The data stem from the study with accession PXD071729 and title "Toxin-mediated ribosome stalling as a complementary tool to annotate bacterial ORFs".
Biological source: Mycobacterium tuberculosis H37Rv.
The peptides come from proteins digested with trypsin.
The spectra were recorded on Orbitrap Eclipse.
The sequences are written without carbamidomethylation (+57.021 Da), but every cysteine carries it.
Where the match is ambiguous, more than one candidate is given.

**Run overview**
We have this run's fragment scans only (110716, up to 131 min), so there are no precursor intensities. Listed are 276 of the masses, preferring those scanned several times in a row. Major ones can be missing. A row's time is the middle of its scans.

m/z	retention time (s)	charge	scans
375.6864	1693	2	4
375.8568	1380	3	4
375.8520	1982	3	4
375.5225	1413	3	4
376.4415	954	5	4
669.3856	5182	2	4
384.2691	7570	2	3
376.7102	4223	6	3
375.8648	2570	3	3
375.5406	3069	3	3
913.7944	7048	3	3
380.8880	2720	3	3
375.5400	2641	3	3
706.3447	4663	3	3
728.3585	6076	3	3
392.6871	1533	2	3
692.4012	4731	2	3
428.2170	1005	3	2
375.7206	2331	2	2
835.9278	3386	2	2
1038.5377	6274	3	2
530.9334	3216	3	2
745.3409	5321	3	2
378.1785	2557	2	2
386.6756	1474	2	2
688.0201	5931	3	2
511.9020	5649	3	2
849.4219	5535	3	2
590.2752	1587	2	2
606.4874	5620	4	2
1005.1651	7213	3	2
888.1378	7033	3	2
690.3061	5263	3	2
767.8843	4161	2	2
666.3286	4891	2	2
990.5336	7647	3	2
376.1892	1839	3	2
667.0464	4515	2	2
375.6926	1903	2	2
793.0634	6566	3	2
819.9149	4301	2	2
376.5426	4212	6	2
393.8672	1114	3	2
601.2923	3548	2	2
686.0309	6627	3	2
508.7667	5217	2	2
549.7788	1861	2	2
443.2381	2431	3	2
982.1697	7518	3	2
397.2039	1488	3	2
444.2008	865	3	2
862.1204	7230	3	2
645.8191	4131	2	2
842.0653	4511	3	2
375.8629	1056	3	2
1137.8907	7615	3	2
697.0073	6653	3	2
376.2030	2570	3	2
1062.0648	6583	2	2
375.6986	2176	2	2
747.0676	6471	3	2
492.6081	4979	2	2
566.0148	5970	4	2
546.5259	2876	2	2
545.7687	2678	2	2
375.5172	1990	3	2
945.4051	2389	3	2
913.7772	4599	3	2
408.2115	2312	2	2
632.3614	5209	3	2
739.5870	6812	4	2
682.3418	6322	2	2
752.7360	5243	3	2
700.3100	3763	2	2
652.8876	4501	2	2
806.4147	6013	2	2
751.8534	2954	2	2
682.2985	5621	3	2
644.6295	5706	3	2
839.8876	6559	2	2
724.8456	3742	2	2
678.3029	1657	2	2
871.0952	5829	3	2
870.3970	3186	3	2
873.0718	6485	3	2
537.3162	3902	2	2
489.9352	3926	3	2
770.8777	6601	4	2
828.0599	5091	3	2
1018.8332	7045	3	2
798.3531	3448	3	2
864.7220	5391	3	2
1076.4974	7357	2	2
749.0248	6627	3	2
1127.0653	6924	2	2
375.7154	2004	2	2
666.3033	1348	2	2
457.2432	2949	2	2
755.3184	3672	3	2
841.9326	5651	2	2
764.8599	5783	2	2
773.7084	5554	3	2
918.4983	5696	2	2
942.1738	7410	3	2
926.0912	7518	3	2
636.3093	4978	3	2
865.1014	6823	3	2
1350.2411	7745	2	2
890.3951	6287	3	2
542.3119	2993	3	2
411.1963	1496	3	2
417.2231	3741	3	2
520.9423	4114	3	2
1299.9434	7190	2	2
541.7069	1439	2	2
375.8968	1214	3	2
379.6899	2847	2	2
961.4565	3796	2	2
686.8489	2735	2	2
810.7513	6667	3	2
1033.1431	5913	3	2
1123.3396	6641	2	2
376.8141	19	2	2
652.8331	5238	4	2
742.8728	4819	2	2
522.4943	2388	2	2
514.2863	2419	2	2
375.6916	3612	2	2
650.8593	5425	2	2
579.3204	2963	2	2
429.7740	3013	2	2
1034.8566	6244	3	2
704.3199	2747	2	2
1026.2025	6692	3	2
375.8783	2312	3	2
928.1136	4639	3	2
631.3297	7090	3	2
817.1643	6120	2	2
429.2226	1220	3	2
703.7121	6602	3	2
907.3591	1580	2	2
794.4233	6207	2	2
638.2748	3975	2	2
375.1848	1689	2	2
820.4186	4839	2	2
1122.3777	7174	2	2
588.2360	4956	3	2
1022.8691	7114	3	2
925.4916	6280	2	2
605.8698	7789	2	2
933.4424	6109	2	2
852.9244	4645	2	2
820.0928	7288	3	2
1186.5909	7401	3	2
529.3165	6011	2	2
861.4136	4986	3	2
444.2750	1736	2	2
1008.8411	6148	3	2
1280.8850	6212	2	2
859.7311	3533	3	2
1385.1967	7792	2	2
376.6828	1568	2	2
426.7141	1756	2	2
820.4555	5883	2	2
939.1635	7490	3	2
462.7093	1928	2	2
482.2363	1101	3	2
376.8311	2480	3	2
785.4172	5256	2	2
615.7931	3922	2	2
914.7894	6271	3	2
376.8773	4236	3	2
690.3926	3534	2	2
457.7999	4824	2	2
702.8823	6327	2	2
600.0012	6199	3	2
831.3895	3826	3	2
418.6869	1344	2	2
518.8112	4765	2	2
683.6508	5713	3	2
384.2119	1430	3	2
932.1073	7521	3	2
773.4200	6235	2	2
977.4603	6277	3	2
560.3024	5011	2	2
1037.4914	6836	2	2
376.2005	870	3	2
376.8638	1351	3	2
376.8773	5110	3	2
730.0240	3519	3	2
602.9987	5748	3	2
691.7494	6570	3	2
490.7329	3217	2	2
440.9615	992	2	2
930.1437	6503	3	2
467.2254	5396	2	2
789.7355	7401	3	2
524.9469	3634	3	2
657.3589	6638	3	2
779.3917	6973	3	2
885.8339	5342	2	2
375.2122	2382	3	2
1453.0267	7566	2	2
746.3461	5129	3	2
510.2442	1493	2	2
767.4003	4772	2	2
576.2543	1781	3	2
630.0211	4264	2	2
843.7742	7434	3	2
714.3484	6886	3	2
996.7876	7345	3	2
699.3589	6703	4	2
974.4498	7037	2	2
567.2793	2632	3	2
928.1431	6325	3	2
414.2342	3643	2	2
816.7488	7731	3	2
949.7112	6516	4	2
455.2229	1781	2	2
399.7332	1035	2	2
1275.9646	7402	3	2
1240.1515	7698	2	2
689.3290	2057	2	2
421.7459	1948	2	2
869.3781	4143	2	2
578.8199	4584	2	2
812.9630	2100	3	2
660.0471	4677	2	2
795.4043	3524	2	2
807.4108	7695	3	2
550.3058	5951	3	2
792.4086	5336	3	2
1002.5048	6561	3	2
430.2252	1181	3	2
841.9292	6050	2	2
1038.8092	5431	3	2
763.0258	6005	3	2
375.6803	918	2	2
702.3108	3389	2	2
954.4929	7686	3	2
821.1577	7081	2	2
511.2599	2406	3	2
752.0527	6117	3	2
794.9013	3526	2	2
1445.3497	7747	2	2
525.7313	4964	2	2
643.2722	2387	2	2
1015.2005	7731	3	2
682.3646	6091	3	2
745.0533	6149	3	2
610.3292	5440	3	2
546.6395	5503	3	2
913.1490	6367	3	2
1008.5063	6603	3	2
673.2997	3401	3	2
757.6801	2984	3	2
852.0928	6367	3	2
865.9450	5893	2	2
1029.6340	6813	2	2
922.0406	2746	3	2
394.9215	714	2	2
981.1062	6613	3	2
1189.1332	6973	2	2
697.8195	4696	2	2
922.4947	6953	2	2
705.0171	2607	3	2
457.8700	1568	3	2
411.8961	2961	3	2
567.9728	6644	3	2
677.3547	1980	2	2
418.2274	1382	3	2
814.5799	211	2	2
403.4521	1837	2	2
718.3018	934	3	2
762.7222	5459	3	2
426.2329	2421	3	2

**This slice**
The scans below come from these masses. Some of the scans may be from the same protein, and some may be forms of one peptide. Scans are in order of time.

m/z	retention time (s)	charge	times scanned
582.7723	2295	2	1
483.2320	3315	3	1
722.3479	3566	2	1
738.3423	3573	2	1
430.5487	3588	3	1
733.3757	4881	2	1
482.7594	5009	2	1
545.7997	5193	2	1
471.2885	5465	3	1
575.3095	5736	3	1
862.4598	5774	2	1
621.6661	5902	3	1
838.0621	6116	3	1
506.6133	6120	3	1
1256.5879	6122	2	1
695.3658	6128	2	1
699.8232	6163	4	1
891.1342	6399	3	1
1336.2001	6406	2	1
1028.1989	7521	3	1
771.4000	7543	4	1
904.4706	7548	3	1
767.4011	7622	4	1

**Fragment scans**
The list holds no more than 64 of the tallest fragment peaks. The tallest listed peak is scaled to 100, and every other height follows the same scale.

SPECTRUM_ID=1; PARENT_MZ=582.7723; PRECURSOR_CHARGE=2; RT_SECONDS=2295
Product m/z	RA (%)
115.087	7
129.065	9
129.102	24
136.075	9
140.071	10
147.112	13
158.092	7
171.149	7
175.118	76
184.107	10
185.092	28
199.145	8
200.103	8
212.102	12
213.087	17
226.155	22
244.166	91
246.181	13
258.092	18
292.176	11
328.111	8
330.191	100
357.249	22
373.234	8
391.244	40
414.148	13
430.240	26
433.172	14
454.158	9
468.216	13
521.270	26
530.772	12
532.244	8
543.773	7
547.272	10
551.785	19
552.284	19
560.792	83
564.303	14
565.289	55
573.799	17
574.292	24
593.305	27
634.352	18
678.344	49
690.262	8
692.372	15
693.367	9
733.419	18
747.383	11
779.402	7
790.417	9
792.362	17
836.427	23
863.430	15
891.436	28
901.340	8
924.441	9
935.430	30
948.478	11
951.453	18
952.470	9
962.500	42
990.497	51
Rank 1: QTPCPGYDVK
Estimated probability: 0.90
Source protein: Conserved protein (Rv3773c, P72040)
Annotation:
y1-H2O	129.102
imm Y	136.075
y1	147.112
b2-H2O	212.102
b2-NH3	213.087
y2	246.181
y8^2	468.216
y6	678.344
b8-H2O	901.340
y8	935.430
Further peaks fit a co-eluting peptide: DPDGSVYPSAR, charge 2, m/z 582.27; its peaks: y1 175.118, b3 328.111, y4 430.240, y5 593.305, y6 692.372, y7 779.402, y8 836.427, y9 951.453

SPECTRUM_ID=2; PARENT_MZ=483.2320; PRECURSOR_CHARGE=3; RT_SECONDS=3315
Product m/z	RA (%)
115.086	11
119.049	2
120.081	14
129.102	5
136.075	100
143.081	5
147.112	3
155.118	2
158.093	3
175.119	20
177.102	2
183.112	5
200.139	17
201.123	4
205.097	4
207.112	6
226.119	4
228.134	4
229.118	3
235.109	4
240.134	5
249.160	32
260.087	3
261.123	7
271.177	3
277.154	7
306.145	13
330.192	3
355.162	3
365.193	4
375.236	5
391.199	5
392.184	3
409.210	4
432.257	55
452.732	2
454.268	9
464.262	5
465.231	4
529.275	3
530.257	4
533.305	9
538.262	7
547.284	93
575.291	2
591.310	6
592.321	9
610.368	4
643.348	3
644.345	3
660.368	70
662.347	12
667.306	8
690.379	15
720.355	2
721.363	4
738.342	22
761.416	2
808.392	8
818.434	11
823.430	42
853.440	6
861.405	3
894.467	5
Rank 1: EGVEPQSEQVW(kyn)R
Estimated probability: 0.40
Source protein: Elongation factor G (fusA, P9WNM7), if the peptide is right
Annotation:
y1-NH3	158.093
y1	175.119
y2	365.193
y3	464.262
y4-NH3	575.291
y4	592.321
y5	721.363
y6	808.392

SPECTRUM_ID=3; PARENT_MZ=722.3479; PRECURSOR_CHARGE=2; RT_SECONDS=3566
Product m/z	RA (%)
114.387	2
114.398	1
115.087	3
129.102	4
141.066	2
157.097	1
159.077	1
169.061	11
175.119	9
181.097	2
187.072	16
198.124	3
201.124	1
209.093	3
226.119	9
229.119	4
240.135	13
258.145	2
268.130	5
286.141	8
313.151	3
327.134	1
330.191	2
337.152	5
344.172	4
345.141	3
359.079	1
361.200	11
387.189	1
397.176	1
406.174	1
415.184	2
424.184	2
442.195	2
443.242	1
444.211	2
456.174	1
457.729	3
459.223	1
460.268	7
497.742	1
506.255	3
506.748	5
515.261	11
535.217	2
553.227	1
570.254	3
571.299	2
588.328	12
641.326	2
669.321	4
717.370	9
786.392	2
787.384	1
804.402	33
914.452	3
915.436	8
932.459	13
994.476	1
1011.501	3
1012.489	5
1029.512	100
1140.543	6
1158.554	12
Rank 1: EGVEPQSEQVWR
Estimated probability: 0.99
Source protein: Elongation factor G (fusA, P9WNM7)
Annotation:
int GV-CO	129.102
int GV	157.097
a2	159.077
b2-H2O	169.061
y1	175.119
b2	187.072
int PQ-CO	198.124
int VE-CO	201.124
int PQ	226.119
int VE	229.119
a3	258.145
b3-H2O	268.130
b3	286.141
int PQS	313.151
y2-NH3	344.172
int QSE	345.141
y2	361.200
a4	387.189
b4-H2O	397.176
b4	415.184
int EPQS	442.195
y3-NH3	443.242
int SEQV	444.211
y7-H2O^2	457.729
y3	460.268
y8-H2O^2	506.255
y8-NH3^2	506.748
y8^2	515.261
int PQSEQ	570.254
y4-NH3	571.299
y4	588.328
int PQSEQV	669.321
y5	717.370
y6-H2O	786.392
y6	804.402
y7-H2O	914.452
y7-NH3	915.436
y7	932.459
y8-H2O	1011.501
y8-NH3	1012.489
y8	1029.512
y9-H2O	1140.543
y9	1158.554

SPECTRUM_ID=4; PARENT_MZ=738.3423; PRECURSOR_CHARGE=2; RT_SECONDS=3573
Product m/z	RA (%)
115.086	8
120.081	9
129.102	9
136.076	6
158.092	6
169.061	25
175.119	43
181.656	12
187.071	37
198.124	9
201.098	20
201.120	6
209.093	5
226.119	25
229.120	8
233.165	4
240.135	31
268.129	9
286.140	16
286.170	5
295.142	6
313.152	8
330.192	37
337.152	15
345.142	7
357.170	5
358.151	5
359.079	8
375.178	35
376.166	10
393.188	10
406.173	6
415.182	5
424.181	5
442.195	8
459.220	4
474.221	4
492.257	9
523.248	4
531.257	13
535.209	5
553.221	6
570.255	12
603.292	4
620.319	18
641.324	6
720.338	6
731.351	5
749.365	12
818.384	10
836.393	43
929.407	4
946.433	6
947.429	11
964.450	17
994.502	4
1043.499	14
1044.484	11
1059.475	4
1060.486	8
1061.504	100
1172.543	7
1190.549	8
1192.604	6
Compared with scan 3, the neutral mass is about 31.99 Da heavier. Recurring here: that scan's b2, b3, b4 and y1. Moved by the same mass: that scan's y2 to 393.188, y3 to 492.257, y4 to 620.319, y5 to 749.365, y6 to 836.393.
Rank 1: EGVEPQSEQVW(diox)R
Estimated probability: 0.90
Source protein: Elongation factor G (fusA, P9WNM7)
Annotation:
y1-NH3	158.092
b2-H2O	169.061
y1	175.119
b2	187.071
int PQ-CO	198.124
int PQ	226.119
int VE	229.120
b3-H2O	268.129
b3	286.140
int PQS-H2O	295.142
int PQS	313.152
int QSE	345.142
y2-H2O	375.178
y2-NH3	376.166
y2	393.188
b4	415.182
int EPQS	442.195
y7-NH3^2	474.221
y3	492.257
y8^2	531.257
int PQSEQ	570.255
y4-NH3	603.292
y4	620.319
y5-H2O	731.351
y5	749.365
y6-H2O	818.384
y6	836.393
y7-H2O	946.433
y7-NH3	947.429
y7	964.450
y8-H2O	1043.499
y8-NH3	1044.484
y8	1061.504
y9-H2O	1172.543
y9	1190.549

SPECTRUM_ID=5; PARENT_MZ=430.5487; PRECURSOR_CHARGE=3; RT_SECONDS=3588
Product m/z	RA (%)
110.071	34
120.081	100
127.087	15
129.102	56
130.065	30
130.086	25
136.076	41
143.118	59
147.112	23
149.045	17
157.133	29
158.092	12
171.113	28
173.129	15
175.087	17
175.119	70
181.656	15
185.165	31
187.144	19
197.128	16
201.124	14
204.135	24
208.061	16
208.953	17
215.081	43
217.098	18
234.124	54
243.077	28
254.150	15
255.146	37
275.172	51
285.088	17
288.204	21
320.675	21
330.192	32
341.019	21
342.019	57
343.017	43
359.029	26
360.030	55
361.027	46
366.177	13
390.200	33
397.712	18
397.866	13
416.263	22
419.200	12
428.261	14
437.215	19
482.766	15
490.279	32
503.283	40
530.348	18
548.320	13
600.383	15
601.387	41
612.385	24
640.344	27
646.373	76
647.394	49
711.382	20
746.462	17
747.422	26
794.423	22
Rank 1: NFGIM(ox)AHIDAGK
Estimated probability: 0.99
Source protein: Elongation factor G (fusA, P9WNM7)
Annotation:
imm H	110.071
imm F	120.081
y1-H2O	129.102
y1-NH3	130.086
y1	147.112
y2	204.135
a2	234.124
y3	275.172
y6^2	320.675
int HID	366.177
y4	390.200
int AHID	437.215
y5	503.283
y6	640.344
y7	711.382

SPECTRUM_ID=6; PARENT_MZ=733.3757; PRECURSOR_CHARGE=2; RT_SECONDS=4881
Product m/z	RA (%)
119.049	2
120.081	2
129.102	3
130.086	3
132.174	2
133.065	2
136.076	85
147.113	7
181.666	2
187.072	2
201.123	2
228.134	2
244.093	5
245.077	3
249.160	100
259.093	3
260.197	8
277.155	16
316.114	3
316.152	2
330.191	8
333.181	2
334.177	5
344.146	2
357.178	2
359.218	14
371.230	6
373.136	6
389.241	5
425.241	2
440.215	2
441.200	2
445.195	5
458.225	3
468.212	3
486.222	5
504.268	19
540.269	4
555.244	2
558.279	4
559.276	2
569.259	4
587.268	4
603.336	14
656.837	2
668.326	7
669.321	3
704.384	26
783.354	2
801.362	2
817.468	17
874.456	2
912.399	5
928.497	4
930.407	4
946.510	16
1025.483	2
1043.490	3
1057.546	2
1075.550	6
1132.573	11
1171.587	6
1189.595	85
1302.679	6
Rank 1: YLGGEELTVDEIK
Estimated probability: 0.99
Source protein: Elongation factor G (fusA, P9WNM7)
Annotation:
y1-H2O	129.102
y1-NH3	130.086
imm Y	136.076
y1	147.113
int GE	187.072
int TV	201.123
int LGG	228.134
int GGE	244.093
int DE	245.077
a2	249.160
int EE	259.093
y2	260.197
b2	277.155
int GEE	316.114
int TVD	316.152
b3	334.177
int VDE	344.146
int LGGE	357.178
y3-H2O	371.230
int GGEE	373.136
y3	389.241
int TVDE	445.195
y4	504.268
y10-NH3^2	558.279
y5	603.336
y6	704.384
y7	817.468
y8-H2O	928.497
y8	946.510
y9-H2O	1057.546
y9	1075.550
y10	1132.573
y11-H2O	1171.587
y11	1189.595
y12	1302.679

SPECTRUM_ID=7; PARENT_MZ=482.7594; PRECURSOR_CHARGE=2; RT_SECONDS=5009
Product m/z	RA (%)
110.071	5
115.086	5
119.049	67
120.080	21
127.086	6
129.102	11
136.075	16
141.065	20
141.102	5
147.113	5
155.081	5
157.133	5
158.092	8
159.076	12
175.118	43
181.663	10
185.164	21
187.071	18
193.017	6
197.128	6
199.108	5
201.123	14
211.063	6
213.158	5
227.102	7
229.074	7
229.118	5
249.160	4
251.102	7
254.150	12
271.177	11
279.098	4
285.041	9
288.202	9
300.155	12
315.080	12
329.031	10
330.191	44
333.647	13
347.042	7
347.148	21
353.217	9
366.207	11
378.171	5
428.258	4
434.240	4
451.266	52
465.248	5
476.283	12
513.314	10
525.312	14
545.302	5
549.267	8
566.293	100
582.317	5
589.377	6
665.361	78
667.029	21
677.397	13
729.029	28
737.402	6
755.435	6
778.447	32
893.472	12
Rank 1: ADLVDYLR
Estimated probability: 0.99
Source protein: Conserved protein (Rv0310c, O07237)
Annotation:
imm Y	136.075
y1-NH3	158.092
a2	159.076
y1	175.118
int LV-CO	185.164
b2	187.071
int DL-CO	201.123
int LV	213.158
int DL	229.118
int DY-CO	251.102
y2-NH3	271.177
int DY	279.098
y2	288.202
b3	300.155
y3-NH3	434.240
y3	451.266
y4-NH3	549.267
y4	566.293
y5	665.361
y6	778.447
y7	893.472

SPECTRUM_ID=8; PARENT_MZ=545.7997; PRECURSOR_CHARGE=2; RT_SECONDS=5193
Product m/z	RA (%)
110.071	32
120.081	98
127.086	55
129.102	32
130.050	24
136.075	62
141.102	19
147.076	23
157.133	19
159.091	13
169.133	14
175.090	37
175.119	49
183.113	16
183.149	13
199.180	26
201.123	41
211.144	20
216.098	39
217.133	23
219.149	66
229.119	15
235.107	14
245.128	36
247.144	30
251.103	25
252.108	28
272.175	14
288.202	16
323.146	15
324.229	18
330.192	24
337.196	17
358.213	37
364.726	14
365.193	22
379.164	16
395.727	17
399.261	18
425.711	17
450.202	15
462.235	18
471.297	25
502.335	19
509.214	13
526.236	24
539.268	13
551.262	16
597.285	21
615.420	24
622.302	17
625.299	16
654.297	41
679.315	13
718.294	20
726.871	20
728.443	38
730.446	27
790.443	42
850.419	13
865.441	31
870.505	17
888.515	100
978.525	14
Rank 1: AMGTDLLTIR
Estimated probability: 0.99
Source protein: Conserved protein (Rv1871c, P95144)
Annotation:
a2	175.090
y1	175.119
y2	288.202
y4	502.335
y5	615.420
y6	730.446
y8-H2O	870.505
y8	888.515

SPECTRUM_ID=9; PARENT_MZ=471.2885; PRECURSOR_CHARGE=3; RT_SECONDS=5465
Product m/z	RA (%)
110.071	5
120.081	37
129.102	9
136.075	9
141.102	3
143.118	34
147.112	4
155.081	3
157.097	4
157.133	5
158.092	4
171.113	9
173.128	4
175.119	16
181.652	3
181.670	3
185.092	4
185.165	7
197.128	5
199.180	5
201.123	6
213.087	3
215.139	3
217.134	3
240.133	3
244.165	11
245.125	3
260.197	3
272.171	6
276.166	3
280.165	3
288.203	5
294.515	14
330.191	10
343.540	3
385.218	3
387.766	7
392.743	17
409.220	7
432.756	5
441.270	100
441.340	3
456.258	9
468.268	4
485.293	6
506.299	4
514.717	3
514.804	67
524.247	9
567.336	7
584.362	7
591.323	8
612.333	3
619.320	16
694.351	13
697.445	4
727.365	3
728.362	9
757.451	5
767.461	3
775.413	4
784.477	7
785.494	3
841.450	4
Rank 1: TGILSRRAVSVPR
Estimated probability: 0.60
Source protein: Probable transmembrane protein (Rv1226c, O33222), if the peptide is right
Annotation:
y1-NH3	158.092
y1	175.119
a3	244.165
y2	272.171
b7^2	392.743
b7-NH3	767.461
b7	784.477

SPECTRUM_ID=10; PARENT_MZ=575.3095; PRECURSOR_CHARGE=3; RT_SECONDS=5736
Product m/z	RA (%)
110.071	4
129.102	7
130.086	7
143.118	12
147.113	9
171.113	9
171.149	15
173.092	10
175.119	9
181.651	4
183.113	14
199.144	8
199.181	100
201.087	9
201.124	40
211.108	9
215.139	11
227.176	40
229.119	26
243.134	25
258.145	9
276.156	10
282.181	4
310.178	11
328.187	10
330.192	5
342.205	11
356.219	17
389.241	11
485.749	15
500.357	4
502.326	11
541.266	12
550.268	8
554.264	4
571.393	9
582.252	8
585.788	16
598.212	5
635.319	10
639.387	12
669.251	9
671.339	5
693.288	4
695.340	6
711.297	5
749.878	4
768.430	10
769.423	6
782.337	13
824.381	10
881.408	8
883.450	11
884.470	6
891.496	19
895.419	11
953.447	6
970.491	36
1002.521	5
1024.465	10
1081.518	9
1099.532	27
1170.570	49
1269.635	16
Rank 1: LLEVVAESDEHLLEK
Estimated probability: 0.99
Source protein: Elongation factor G (fusA, P9WNM7)
Annotation:
imm H	110.071
y1-H2O	129.102
y1-NH3	130.086
int VA-CO	143.118
y1	147.113
int VA	171.113
int VV-CO	171.149
int AE-CO	173.092
int VV	199.144
a2	199.181
int AE	201.087
int EV-CO	201.124
int EV-H2O	211.108
int LE-CO	215.139
b2	227.176
int EV	229.119
int LE	243.134
y2-H2O	258.145
y2	276.156
int EVV-H2O	310.178
int EVV	328.187
int LEV	342.205
b3	356.219
y3	389.241
y8^2	485.749
y4	502.326
y9-H2O^2	541.266
y9^2	550.268
y10^2	585.788
y11^2	635.319
y5	639.387
y6	768.430
y7	883.450
y8	970.491
y9-H2O	1081.518
y9	1099.532
y10	1170.570
y11	1269.635

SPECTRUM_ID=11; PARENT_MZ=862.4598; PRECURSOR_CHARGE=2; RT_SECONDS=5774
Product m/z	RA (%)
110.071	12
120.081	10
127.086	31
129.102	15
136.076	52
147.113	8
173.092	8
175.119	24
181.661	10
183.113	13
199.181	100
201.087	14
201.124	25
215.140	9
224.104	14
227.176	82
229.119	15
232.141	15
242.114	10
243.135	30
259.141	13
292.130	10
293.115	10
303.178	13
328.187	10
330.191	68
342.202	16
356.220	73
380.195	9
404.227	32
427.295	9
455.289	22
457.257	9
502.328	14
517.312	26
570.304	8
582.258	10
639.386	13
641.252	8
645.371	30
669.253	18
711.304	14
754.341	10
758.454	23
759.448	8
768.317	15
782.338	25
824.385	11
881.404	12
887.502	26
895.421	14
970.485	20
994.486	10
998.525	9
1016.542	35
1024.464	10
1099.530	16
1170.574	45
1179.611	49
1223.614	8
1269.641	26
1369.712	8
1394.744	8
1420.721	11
The same neutral mass as scan 10, in a different charge state. Shared peaks include that scan's b3, y1, y4, y5, y8, y9, y10 and y11.
Rank 1: LLEVVAESDEHLLEK
Estimated probability: 0.99
Source protein: Elongation factor G (fusA, P9WNM7)
Annotation:
imm H	110.071
y1-H2O	129.102
y1	147.113
a2	199.181
b2	227.176
int EVV	328.187
int LEV	342.202
b3	356.220
int EHL	380.195
a4	427.295
b4	455.289
y4	502.328
y5	639.386
y8	970.485
y9	1099.530
y10	1170.574
y11	1269.641

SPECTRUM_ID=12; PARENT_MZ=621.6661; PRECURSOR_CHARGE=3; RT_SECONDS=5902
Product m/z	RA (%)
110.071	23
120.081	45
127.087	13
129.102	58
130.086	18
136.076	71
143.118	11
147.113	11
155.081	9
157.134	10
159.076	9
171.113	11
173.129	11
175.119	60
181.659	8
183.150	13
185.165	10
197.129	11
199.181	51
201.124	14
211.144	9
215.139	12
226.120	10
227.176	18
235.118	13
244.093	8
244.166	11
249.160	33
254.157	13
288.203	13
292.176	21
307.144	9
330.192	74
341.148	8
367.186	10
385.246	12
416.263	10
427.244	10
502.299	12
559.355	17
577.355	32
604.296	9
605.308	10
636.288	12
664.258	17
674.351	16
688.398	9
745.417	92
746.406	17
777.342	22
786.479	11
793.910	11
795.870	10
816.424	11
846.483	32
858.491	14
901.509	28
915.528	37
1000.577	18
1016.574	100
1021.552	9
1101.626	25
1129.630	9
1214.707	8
Compared with scan 6, the neutral mass is about 397.24 Da heavier. Moved by the same mass: that scan's y3 to 786.479 (y7 here), y4 to 901.509 (y8 here), y5 to 1000.577 (y9 here), y6 to 1101.626 (y10 here), y7 to 1214.707 (y11 here).
Rank 1: YLGGEELTVDEIKGAIR
Estimated probability: 0.99
Source protein: Elongation factor G (fusA, P9WNM7)
Annotation:
imm Y	136.076
y1	175.119
int GGE	244.093
a2	249.160
y2	288.203
y4	416.263
y7	786.479
y8	901.509
y9	1000.577
y10	1101.626
y11	1214.707

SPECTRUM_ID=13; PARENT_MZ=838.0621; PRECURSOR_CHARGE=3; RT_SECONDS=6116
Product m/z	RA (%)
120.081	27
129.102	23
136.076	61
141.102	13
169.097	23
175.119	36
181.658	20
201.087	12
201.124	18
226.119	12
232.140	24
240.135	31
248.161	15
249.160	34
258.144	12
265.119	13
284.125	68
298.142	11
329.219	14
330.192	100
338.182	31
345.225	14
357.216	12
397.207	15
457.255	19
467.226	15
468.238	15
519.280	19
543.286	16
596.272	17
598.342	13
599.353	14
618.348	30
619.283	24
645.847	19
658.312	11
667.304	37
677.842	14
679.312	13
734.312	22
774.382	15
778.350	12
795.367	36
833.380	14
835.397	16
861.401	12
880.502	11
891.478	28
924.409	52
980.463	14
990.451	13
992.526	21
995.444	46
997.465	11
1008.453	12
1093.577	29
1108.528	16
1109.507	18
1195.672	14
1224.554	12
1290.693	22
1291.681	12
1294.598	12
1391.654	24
Rank 1: LGETYDTVEIPADLAEQAEEYR
Estimated probability: 0.99
Source protein: Elongation factor G (fusA, P9WNM7)
Annotation:
imm Y	136.076
y1	175.119
int PAD	284.125
y2	338.182
int IPAD	397.207
y3	467.226
y4	596.272
y5	667.304
y6	795.367
b8-H2O	861.401
y7	924.409
a9	980.463
b9-H2O	990.451
y8	995.444
b9	1008.453
y9	1108.528
y11	1294.598
y12	1391.654
Further peaks fit a co-eluting peptide: VSAVLQDSKPVAILTTSSVVGDVTK, charge 3, m/z 838.81; its peaks: y2 248.161, b3 258.144, b4 357.216, y5 519.280, y6 618.348, y9 891.478, y10 992.526, y11 1093.577, b12 1195.672

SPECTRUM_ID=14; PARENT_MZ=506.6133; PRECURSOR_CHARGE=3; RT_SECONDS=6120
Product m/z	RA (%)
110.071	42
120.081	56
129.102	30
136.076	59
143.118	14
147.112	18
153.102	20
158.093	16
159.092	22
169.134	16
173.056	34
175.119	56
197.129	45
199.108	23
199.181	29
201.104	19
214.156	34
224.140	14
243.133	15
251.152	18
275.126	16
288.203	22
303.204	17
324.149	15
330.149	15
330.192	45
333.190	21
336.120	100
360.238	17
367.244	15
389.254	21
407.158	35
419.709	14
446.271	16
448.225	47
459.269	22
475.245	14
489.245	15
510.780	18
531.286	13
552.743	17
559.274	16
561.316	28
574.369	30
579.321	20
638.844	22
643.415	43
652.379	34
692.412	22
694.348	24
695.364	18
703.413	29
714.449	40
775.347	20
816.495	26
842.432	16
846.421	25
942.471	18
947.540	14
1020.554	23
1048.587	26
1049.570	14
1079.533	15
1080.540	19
Rank 1: QLPMTMLETIGRK
Estimated probability: 0.90
Source protein: Conserved protein (Rv1871c, P95144)
Annotation:
y1-H2O	129.102
y1	147.112
a2	214.156
b2-H2O	224.140
y3	360.238
y5	574.369
y11^2	638.844
y6	703.413
y7	816.495
y8	947.540
y9	1048.587

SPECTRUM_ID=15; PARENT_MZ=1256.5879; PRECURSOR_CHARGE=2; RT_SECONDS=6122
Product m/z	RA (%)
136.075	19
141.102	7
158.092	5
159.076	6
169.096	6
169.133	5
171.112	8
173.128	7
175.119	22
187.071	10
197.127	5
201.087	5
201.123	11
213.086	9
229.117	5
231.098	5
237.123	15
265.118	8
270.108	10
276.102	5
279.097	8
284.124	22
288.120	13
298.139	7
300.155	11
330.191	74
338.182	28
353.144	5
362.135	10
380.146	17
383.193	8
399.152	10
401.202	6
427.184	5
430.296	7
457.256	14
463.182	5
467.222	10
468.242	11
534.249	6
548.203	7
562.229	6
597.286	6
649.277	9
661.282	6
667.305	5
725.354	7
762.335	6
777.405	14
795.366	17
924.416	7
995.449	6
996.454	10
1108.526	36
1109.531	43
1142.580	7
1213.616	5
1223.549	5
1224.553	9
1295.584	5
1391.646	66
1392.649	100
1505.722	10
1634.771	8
The same neutral mass as scan 13, in a different charge state and at about the same time. Recurring here: scan 13's y2, y3, y5, y6, y7, y8, y9 and y12.
Rank 1: LGETYDTVEIPADLAEQAEEYR
Estimated probability: 0.99
Source protein: Elongation factor G (fusA, P9WNM7)
Annotation:
imm Y	136.075
y1-NH3	158.092
b2	171.112
y1	175.119
int GET-H2O	270.108
int PAD	284.124
int GET	288.120
b3	300.155
y2	338.182
int TYD-H2O	362.135
int TYD	380.146
b4-H2O	383.193
b4	401.202
y3	467.222
int PADLA	468.242
int PADLAE	597.286
b6-H2O	661.282
y5	667.305
b7-H2O	762.335
y6	795.366
y7	924.416
y8	995.449
y9	1108.526
y9 iso1	1109.531
y10	1223.549
y12	1391.646
y12 iso1	1392.649

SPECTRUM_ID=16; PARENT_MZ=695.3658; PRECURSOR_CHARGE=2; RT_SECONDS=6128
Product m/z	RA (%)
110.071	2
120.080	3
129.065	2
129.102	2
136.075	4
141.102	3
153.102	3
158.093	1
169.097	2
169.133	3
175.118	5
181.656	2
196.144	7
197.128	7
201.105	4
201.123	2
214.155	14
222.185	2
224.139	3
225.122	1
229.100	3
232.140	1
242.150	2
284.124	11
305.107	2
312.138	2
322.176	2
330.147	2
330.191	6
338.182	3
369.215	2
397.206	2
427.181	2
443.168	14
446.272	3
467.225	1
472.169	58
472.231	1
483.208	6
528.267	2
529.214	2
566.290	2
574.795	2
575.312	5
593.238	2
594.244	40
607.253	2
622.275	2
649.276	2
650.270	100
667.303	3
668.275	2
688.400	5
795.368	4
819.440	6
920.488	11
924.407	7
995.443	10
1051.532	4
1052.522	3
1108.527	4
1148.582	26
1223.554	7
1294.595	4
Compared with scan 14, this peptide measures about 128.10 Da lighter. Shifted by that mass: scan 14's y3 to 232.140 (y2 here), y5 to 446.272 (y4 here), y6 to 575.312 (y5 here), y7 to 688.400 (y6 here), y8 to 819.440 (y7 here).
Rank 1: QLPMTMLETIGR
Estimated probability: 0.99
Source protein: Conserved protein (Rv1871c, P95144)
Annotation:
y1-NH3	158.093
y1	175.118
a2	214.155
b2-H2O	224.139
b2-NH3	225.122
y2	232.140
b2	242.150
int PMT-H2O	312.138
b3-NH3	322.176
int PMT	330.147
y4	446.272
y10^2	574.795
y5	575.312
y6	688.400
y7	819.440
y8	920.488
y9	1051.532
y10	1148.582

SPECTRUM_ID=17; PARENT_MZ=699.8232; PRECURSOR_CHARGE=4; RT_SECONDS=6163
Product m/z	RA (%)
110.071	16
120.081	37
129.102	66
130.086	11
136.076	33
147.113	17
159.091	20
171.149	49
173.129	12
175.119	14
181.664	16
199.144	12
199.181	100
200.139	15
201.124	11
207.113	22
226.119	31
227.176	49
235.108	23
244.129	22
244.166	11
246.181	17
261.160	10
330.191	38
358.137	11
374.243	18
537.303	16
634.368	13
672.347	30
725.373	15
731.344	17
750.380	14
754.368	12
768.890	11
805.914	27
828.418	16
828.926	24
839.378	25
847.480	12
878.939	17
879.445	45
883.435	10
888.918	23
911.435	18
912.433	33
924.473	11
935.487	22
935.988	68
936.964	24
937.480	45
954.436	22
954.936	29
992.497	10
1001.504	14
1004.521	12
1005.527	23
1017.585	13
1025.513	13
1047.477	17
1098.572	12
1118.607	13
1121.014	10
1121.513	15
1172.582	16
Rank 1: VVDNQFWMVSEHGEHSDYVYNIK
Estimated probability: 0.98
Source protein: Conserved protein (Rv1871c, P95144)
Annotation:
imm H	110.071
imm F	120.081
y1-H2O	129.102
y1-NH3	130.086
imm Y	136.076
y1	147.113
imm W	159.091
a2	171.149
b2	199.144
int DNQ	358.137
y3	374.243
y4	537.303
y12^2	731.344
y14^2	839.378
y15^2	888.918
y16^2	954.436
y16^2 iso1	954.936
y8	1001.504
y17^2	1047.477
y18^2	1121.014
y9-NH3	1121.513

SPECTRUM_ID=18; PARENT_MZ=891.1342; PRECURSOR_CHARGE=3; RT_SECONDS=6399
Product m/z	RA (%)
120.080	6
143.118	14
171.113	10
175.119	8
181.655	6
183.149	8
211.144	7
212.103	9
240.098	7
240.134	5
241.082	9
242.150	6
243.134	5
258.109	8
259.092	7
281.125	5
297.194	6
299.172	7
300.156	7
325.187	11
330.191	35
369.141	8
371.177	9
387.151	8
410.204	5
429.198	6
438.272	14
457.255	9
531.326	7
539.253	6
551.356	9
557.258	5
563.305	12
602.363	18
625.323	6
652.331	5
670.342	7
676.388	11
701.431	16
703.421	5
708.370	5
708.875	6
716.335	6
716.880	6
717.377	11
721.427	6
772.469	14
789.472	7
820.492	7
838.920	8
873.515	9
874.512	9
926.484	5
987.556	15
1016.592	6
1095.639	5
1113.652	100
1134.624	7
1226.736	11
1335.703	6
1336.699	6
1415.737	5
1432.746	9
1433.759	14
Rank 1: ALGQSVCPILAEPGGSFNTAVASVVAR
Estimated probability: 0.99
Source protein: DUF732 domain-containing protein (Rv3354, O50383)
Annotation:
imm F	120.080
y1	175.119
int PGG	212.103
b3	242.150
int LGQ	299.172
int CPI	371.177
y5	531.326
y6	602.363
y7	701.431
y15-NH3^2	708.370
y15-NH3^2 iso1	708.875
b7	716.335
y15^2	716.880
y8	772.469
y9	873.515
y9 iso1	874.512
b9	926.484
y10	987.556
y11	1134.624
y14	1335.703
b13	1336.699
y15-NH3	1415.737
y15	1432.746
y15 iso1	1433.759
Further peaks fit a co-eluting peptide: GLEEQLPGGILLSTVEK, charge 2, m/z 892.00; its peaks: b2 171.113, b3 300.156, b4 429.198, b5 557.258, y5 563.305, b6 670.342, y6 676.388, y7 789.472, y10 1016.592, y11 1113.652, y12 1226.736

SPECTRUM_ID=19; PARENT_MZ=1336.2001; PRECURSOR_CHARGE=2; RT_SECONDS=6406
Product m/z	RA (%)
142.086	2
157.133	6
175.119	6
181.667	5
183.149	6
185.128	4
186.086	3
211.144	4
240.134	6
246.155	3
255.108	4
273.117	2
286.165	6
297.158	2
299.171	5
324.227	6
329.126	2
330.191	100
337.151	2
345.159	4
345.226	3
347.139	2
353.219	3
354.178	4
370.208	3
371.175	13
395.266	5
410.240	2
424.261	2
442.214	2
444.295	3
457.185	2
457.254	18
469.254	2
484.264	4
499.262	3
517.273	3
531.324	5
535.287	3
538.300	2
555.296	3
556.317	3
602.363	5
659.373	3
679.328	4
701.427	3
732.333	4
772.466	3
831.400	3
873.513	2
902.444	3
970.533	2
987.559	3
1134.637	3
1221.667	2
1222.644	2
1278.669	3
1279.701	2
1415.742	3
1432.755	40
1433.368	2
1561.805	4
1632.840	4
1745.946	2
Same neutral mass as scan 18, at another charge and at about the same time. The peaks in common include scan 18's y5, y6, y7, y8, y9, y10, y11 and y15.
Rank 1: ALGQSVCPILAEPGGSFNTAVASVVAR
Estimated probability: 0.99
Source protein: DUF732 domain-containing protein (Rv3354, O50383)
Annotation:
a2	157.133
y1	175.119
b2	185.128
y2	246.155
int GQS-H2O	255.108
int GQS	273.117
int LGQ	299.171
int PIL	324.227
int SVC-H2O	329.126
y3	345.226
int SVC	347.139
b4	370.208
int CPI	371.175
int PILA	395.266
y4	444.295
y5	531.324
b6-H2O	538.300
b6	556.317
y6	602.363
y7	701.427
y8	772.466
y9	873.513
y10-NH3	970.533
y10	987.559
y11	1134.637
y12	1221.667
y13	1278.669
y15-NH3	1415.742
y15	1432.755
y16	1561.805
y17	1632.840
y18	1745.946

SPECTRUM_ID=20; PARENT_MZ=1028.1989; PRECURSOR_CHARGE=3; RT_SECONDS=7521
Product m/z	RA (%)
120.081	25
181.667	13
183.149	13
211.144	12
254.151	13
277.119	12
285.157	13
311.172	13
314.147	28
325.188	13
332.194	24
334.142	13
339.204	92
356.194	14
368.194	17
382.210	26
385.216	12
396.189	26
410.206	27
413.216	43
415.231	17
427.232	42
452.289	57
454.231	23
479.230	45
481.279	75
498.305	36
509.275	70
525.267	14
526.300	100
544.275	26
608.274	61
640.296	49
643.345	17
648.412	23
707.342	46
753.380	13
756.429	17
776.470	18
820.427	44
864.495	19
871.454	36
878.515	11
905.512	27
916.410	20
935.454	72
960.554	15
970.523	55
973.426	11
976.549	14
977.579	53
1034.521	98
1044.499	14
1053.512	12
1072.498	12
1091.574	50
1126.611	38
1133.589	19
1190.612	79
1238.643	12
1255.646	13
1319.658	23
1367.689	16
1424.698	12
Rank 1: LGANAVPIQLPVGAEADFEGVVDLVEM(ox)NAK
Estimated probability: 0.99
Source protein: Elongation factor G (fusA, P9WNM7)
Annotation:
imm F	120.081
int PI-CO	183.149
int PI	211.144
int PVG	254.151
int FE	277.119
int NAV	285.157
int GANA	314.147
int PVGA	325.188
y3	332.194
int ADF	334.142
int PIQ	339.204
b4	356.194
int NAVP	382.210
b5-NH3	410.206
y4-CH4SO	415.231
b5	427.232
int PIQL	452.289
int PVGAE	454.231
y4	479.230
a6	498.305
b6-NH3	509.275
int PVGAEA	525.267
b6	526.300
y5-CH4SO	544.275
y5	608.274
y6-CH4SO	643.345
int PIQLPV	648.412
y6	707.342
y7-CH4SO	756.429
y7	820.427
b9	864.495
y8-CH4SO	871.454
y8	935.454
b10-NH3	960.554
y9-CH4SO	970.523
b10	977.579
y9	1034.521
y20-H2O^2	1044.499
y20^2	1053.512
y11-CH4SO	1126.611
y10	1133.589
y11	1190.612
y12	1319.658

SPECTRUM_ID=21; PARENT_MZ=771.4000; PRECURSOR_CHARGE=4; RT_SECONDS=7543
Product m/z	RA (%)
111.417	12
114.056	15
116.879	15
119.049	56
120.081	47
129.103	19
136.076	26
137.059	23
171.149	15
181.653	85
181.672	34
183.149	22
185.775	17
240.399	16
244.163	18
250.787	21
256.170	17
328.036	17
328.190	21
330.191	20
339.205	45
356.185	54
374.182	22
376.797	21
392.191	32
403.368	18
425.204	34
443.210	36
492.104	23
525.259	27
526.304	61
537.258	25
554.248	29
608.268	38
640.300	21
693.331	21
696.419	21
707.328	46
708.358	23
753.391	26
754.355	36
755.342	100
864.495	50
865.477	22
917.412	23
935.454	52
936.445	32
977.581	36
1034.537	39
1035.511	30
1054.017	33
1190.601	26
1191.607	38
Same neutral mass as scan 20, at another charge and at about the same time. The peaks in common include that scan's b6, b9, b10, y5, y6, y8, y9 and y11.
Rank 1: LGANAVPIQLPVGAEADFEGVVDLVEM(ox)NAK
Estimated probability: 0.90
Source protein: Elongation factor G (fusA, P9WNM7)
Annotation:
imm F	120.081
y1-H2O	129.103
int VDL	328.190
int PIQ	339.205
b6	526.304
y5	608.268
y6	707.328
b9	864.495
y8	935.454
b10	977.581
y9	1034.537
y11	1190.601
y11 iso1	1191.607

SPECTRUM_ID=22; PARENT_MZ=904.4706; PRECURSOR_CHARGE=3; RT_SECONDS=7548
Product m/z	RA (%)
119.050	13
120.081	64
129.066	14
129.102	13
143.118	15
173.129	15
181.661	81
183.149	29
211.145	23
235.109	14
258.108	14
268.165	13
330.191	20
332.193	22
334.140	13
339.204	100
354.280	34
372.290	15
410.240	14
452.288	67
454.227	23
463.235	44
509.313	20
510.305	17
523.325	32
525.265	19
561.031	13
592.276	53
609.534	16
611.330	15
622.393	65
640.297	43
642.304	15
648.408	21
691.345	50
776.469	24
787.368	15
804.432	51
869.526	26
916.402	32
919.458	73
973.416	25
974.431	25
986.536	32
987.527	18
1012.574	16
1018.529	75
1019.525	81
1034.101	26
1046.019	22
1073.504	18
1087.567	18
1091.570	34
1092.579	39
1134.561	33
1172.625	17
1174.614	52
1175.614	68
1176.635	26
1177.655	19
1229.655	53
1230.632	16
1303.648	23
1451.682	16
Rank 1: AVPIQLPVGAEADFEGVVDLVEMNAK
Estimated probability: 0.90
Source protein: Elongation factor G (fusA, P9WNM7)
Annotation:
imm F	120.081
y1-H2O	129.102
a2	143.118
int GAE	258.108
b3	268.165
y3	332.193
int ADF	334.140
int PIQ	339.204
int PIQL	452.288
int PVGAE	454.227
y4	463.235
b5	509.313
int PVGAEA	525.265
y5	592.276
b6	622.393
int PIQLPV	648.408
y6	691.345
y7	804.432
y8	919.458
y9	1018.529
y9 iso1	1019.525
y11	1174.614
y11 iso1	1175.614
y12	1303.648

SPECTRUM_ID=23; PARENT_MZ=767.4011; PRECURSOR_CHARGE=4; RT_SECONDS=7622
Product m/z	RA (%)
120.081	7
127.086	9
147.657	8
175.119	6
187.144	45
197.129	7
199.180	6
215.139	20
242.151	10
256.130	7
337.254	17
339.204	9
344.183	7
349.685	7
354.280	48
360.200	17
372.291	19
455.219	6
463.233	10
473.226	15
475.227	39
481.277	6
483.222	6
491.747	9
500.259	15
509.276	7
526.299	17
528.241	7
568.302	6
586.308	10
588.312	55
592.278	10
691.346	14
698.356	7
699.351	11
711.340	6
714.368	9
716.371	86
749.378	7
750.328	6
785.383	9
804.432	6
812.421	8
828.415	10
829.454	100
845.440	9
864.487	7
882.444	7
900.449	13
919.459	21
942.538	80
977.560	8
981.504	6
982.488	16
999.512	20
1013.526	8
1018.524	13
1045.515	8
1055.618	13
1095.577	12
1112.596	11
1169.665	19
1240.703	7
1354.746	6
Against scan 21, the neutral mass is about 16.00 Da lighter. Recurring here: scan 21's b6 and b9. Moved by the same mass: that scan's y5 to 592.278, y6 to 691.346, y8 to 919.459, y9 to 1018.524.
Rank 1: LGANAVPIQLPVGAEADFEGVVDLVEMNAK
Estimated probability: 0.90
Source protein: Elongation factor G (fusA, P9WNM7)
Annotation:
imm F	120.081
b3	242.151
y4	463.233
b6-NH3	509.276
b6	526.299
y5	592.278
y6	691.346
y7	804.432
b9	864.487
y8	919.459
y9	1018.524
y20^2	1045.515

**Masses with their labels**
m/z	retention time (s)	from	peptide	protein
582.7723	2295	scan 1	QTPCPGYDVK	Conserved protein (P72040)
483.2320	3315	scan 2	EGVEPQSEQVW(kyn)R (only a guess)	fusA, if the peptide is right
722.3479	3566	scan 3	EGVEPQSEQVWR	fusA
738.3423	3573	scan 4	EGVEPQSEQVW(diox)R	fusA
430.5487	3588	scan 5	NFGIM(ox)AHIDAGK	fusA
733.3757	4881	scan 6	YLGGEELTVDEIK	fusA
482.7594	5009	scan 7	ADLVDYLR	Conserved protein (O07237)
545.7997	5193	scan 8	AMGTDLLTIR	Conserved protein (P95144)
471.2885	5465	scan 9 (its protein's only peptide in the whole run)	TGILSRRAVSVPR (uncertain)	Probable transmembrane protein (O33222), if the peptide is right (rests on one peptide)
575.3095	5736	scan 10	LLEVVAESDEHLLEK	fusA
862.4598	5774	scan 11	LLEVVAESDEHLLEK	fusA
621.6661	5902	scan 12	YLGGEELTVDEIKGAIR	fusA
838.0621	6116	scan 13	LGETYDTVEIPADLAEQAEEYR	fusA
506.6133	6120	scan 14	QLPMTMLETIGRK	Conserved protein (P95144)
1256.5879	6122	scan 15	LGETYDTVEIPADLAEQAEEYR	fusA
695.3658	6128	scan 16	QLPMTMLETIGR	Conserved protein (P95144)
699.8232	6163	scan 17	VVDNQFWMVSEHGEHSDYVYNIK	Conserved protein (P95144)
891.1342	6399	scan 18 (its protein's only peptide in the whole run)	ALGQSVCPILAEPGGSFNTAVASVVAR	DUF732 domain-containing protein (O50383) (rests on one peptide)
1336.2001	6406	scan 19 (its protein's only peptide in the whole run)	ALGQSVCPILAEPGGSFNTAVASVVAR	DUF732 domain-containing protein (O50383) (rests on one peptide)
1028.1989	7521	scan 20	LGANAVPIQLPVGAEADFEGVVDLVEM(ox)NAK	fusA
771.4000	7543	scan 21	LGANAVPIQLPVGAEADFEGVVDLVEM(ox)NAK	fusA
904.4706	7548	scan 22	AVPIQLPVGAEADFEGVVDLVEMNAK	fusA
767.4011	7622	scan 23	LGANAVPIQLPVGAEADFEGVVDLVEMNAK	fusA

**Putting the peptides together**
- Scans 3, 4, 5, 6, 10, 11, 12, 13, 15, 20, 21, 22 and 23: 8 peptides of Elongation factor G (fusA, P9WNM7). These scans cover residues 15-26, 113-124, 158-187, 195-216 and 219-250 of its 701 residues. Scan 2 may belong here too.
- Scans 8, 14, 16 and 17: 4 peptides of Conserved protein (Rv1871c, P95144). These scans cover residues 26-38, 51-73 and 116-125 of its 129 residues.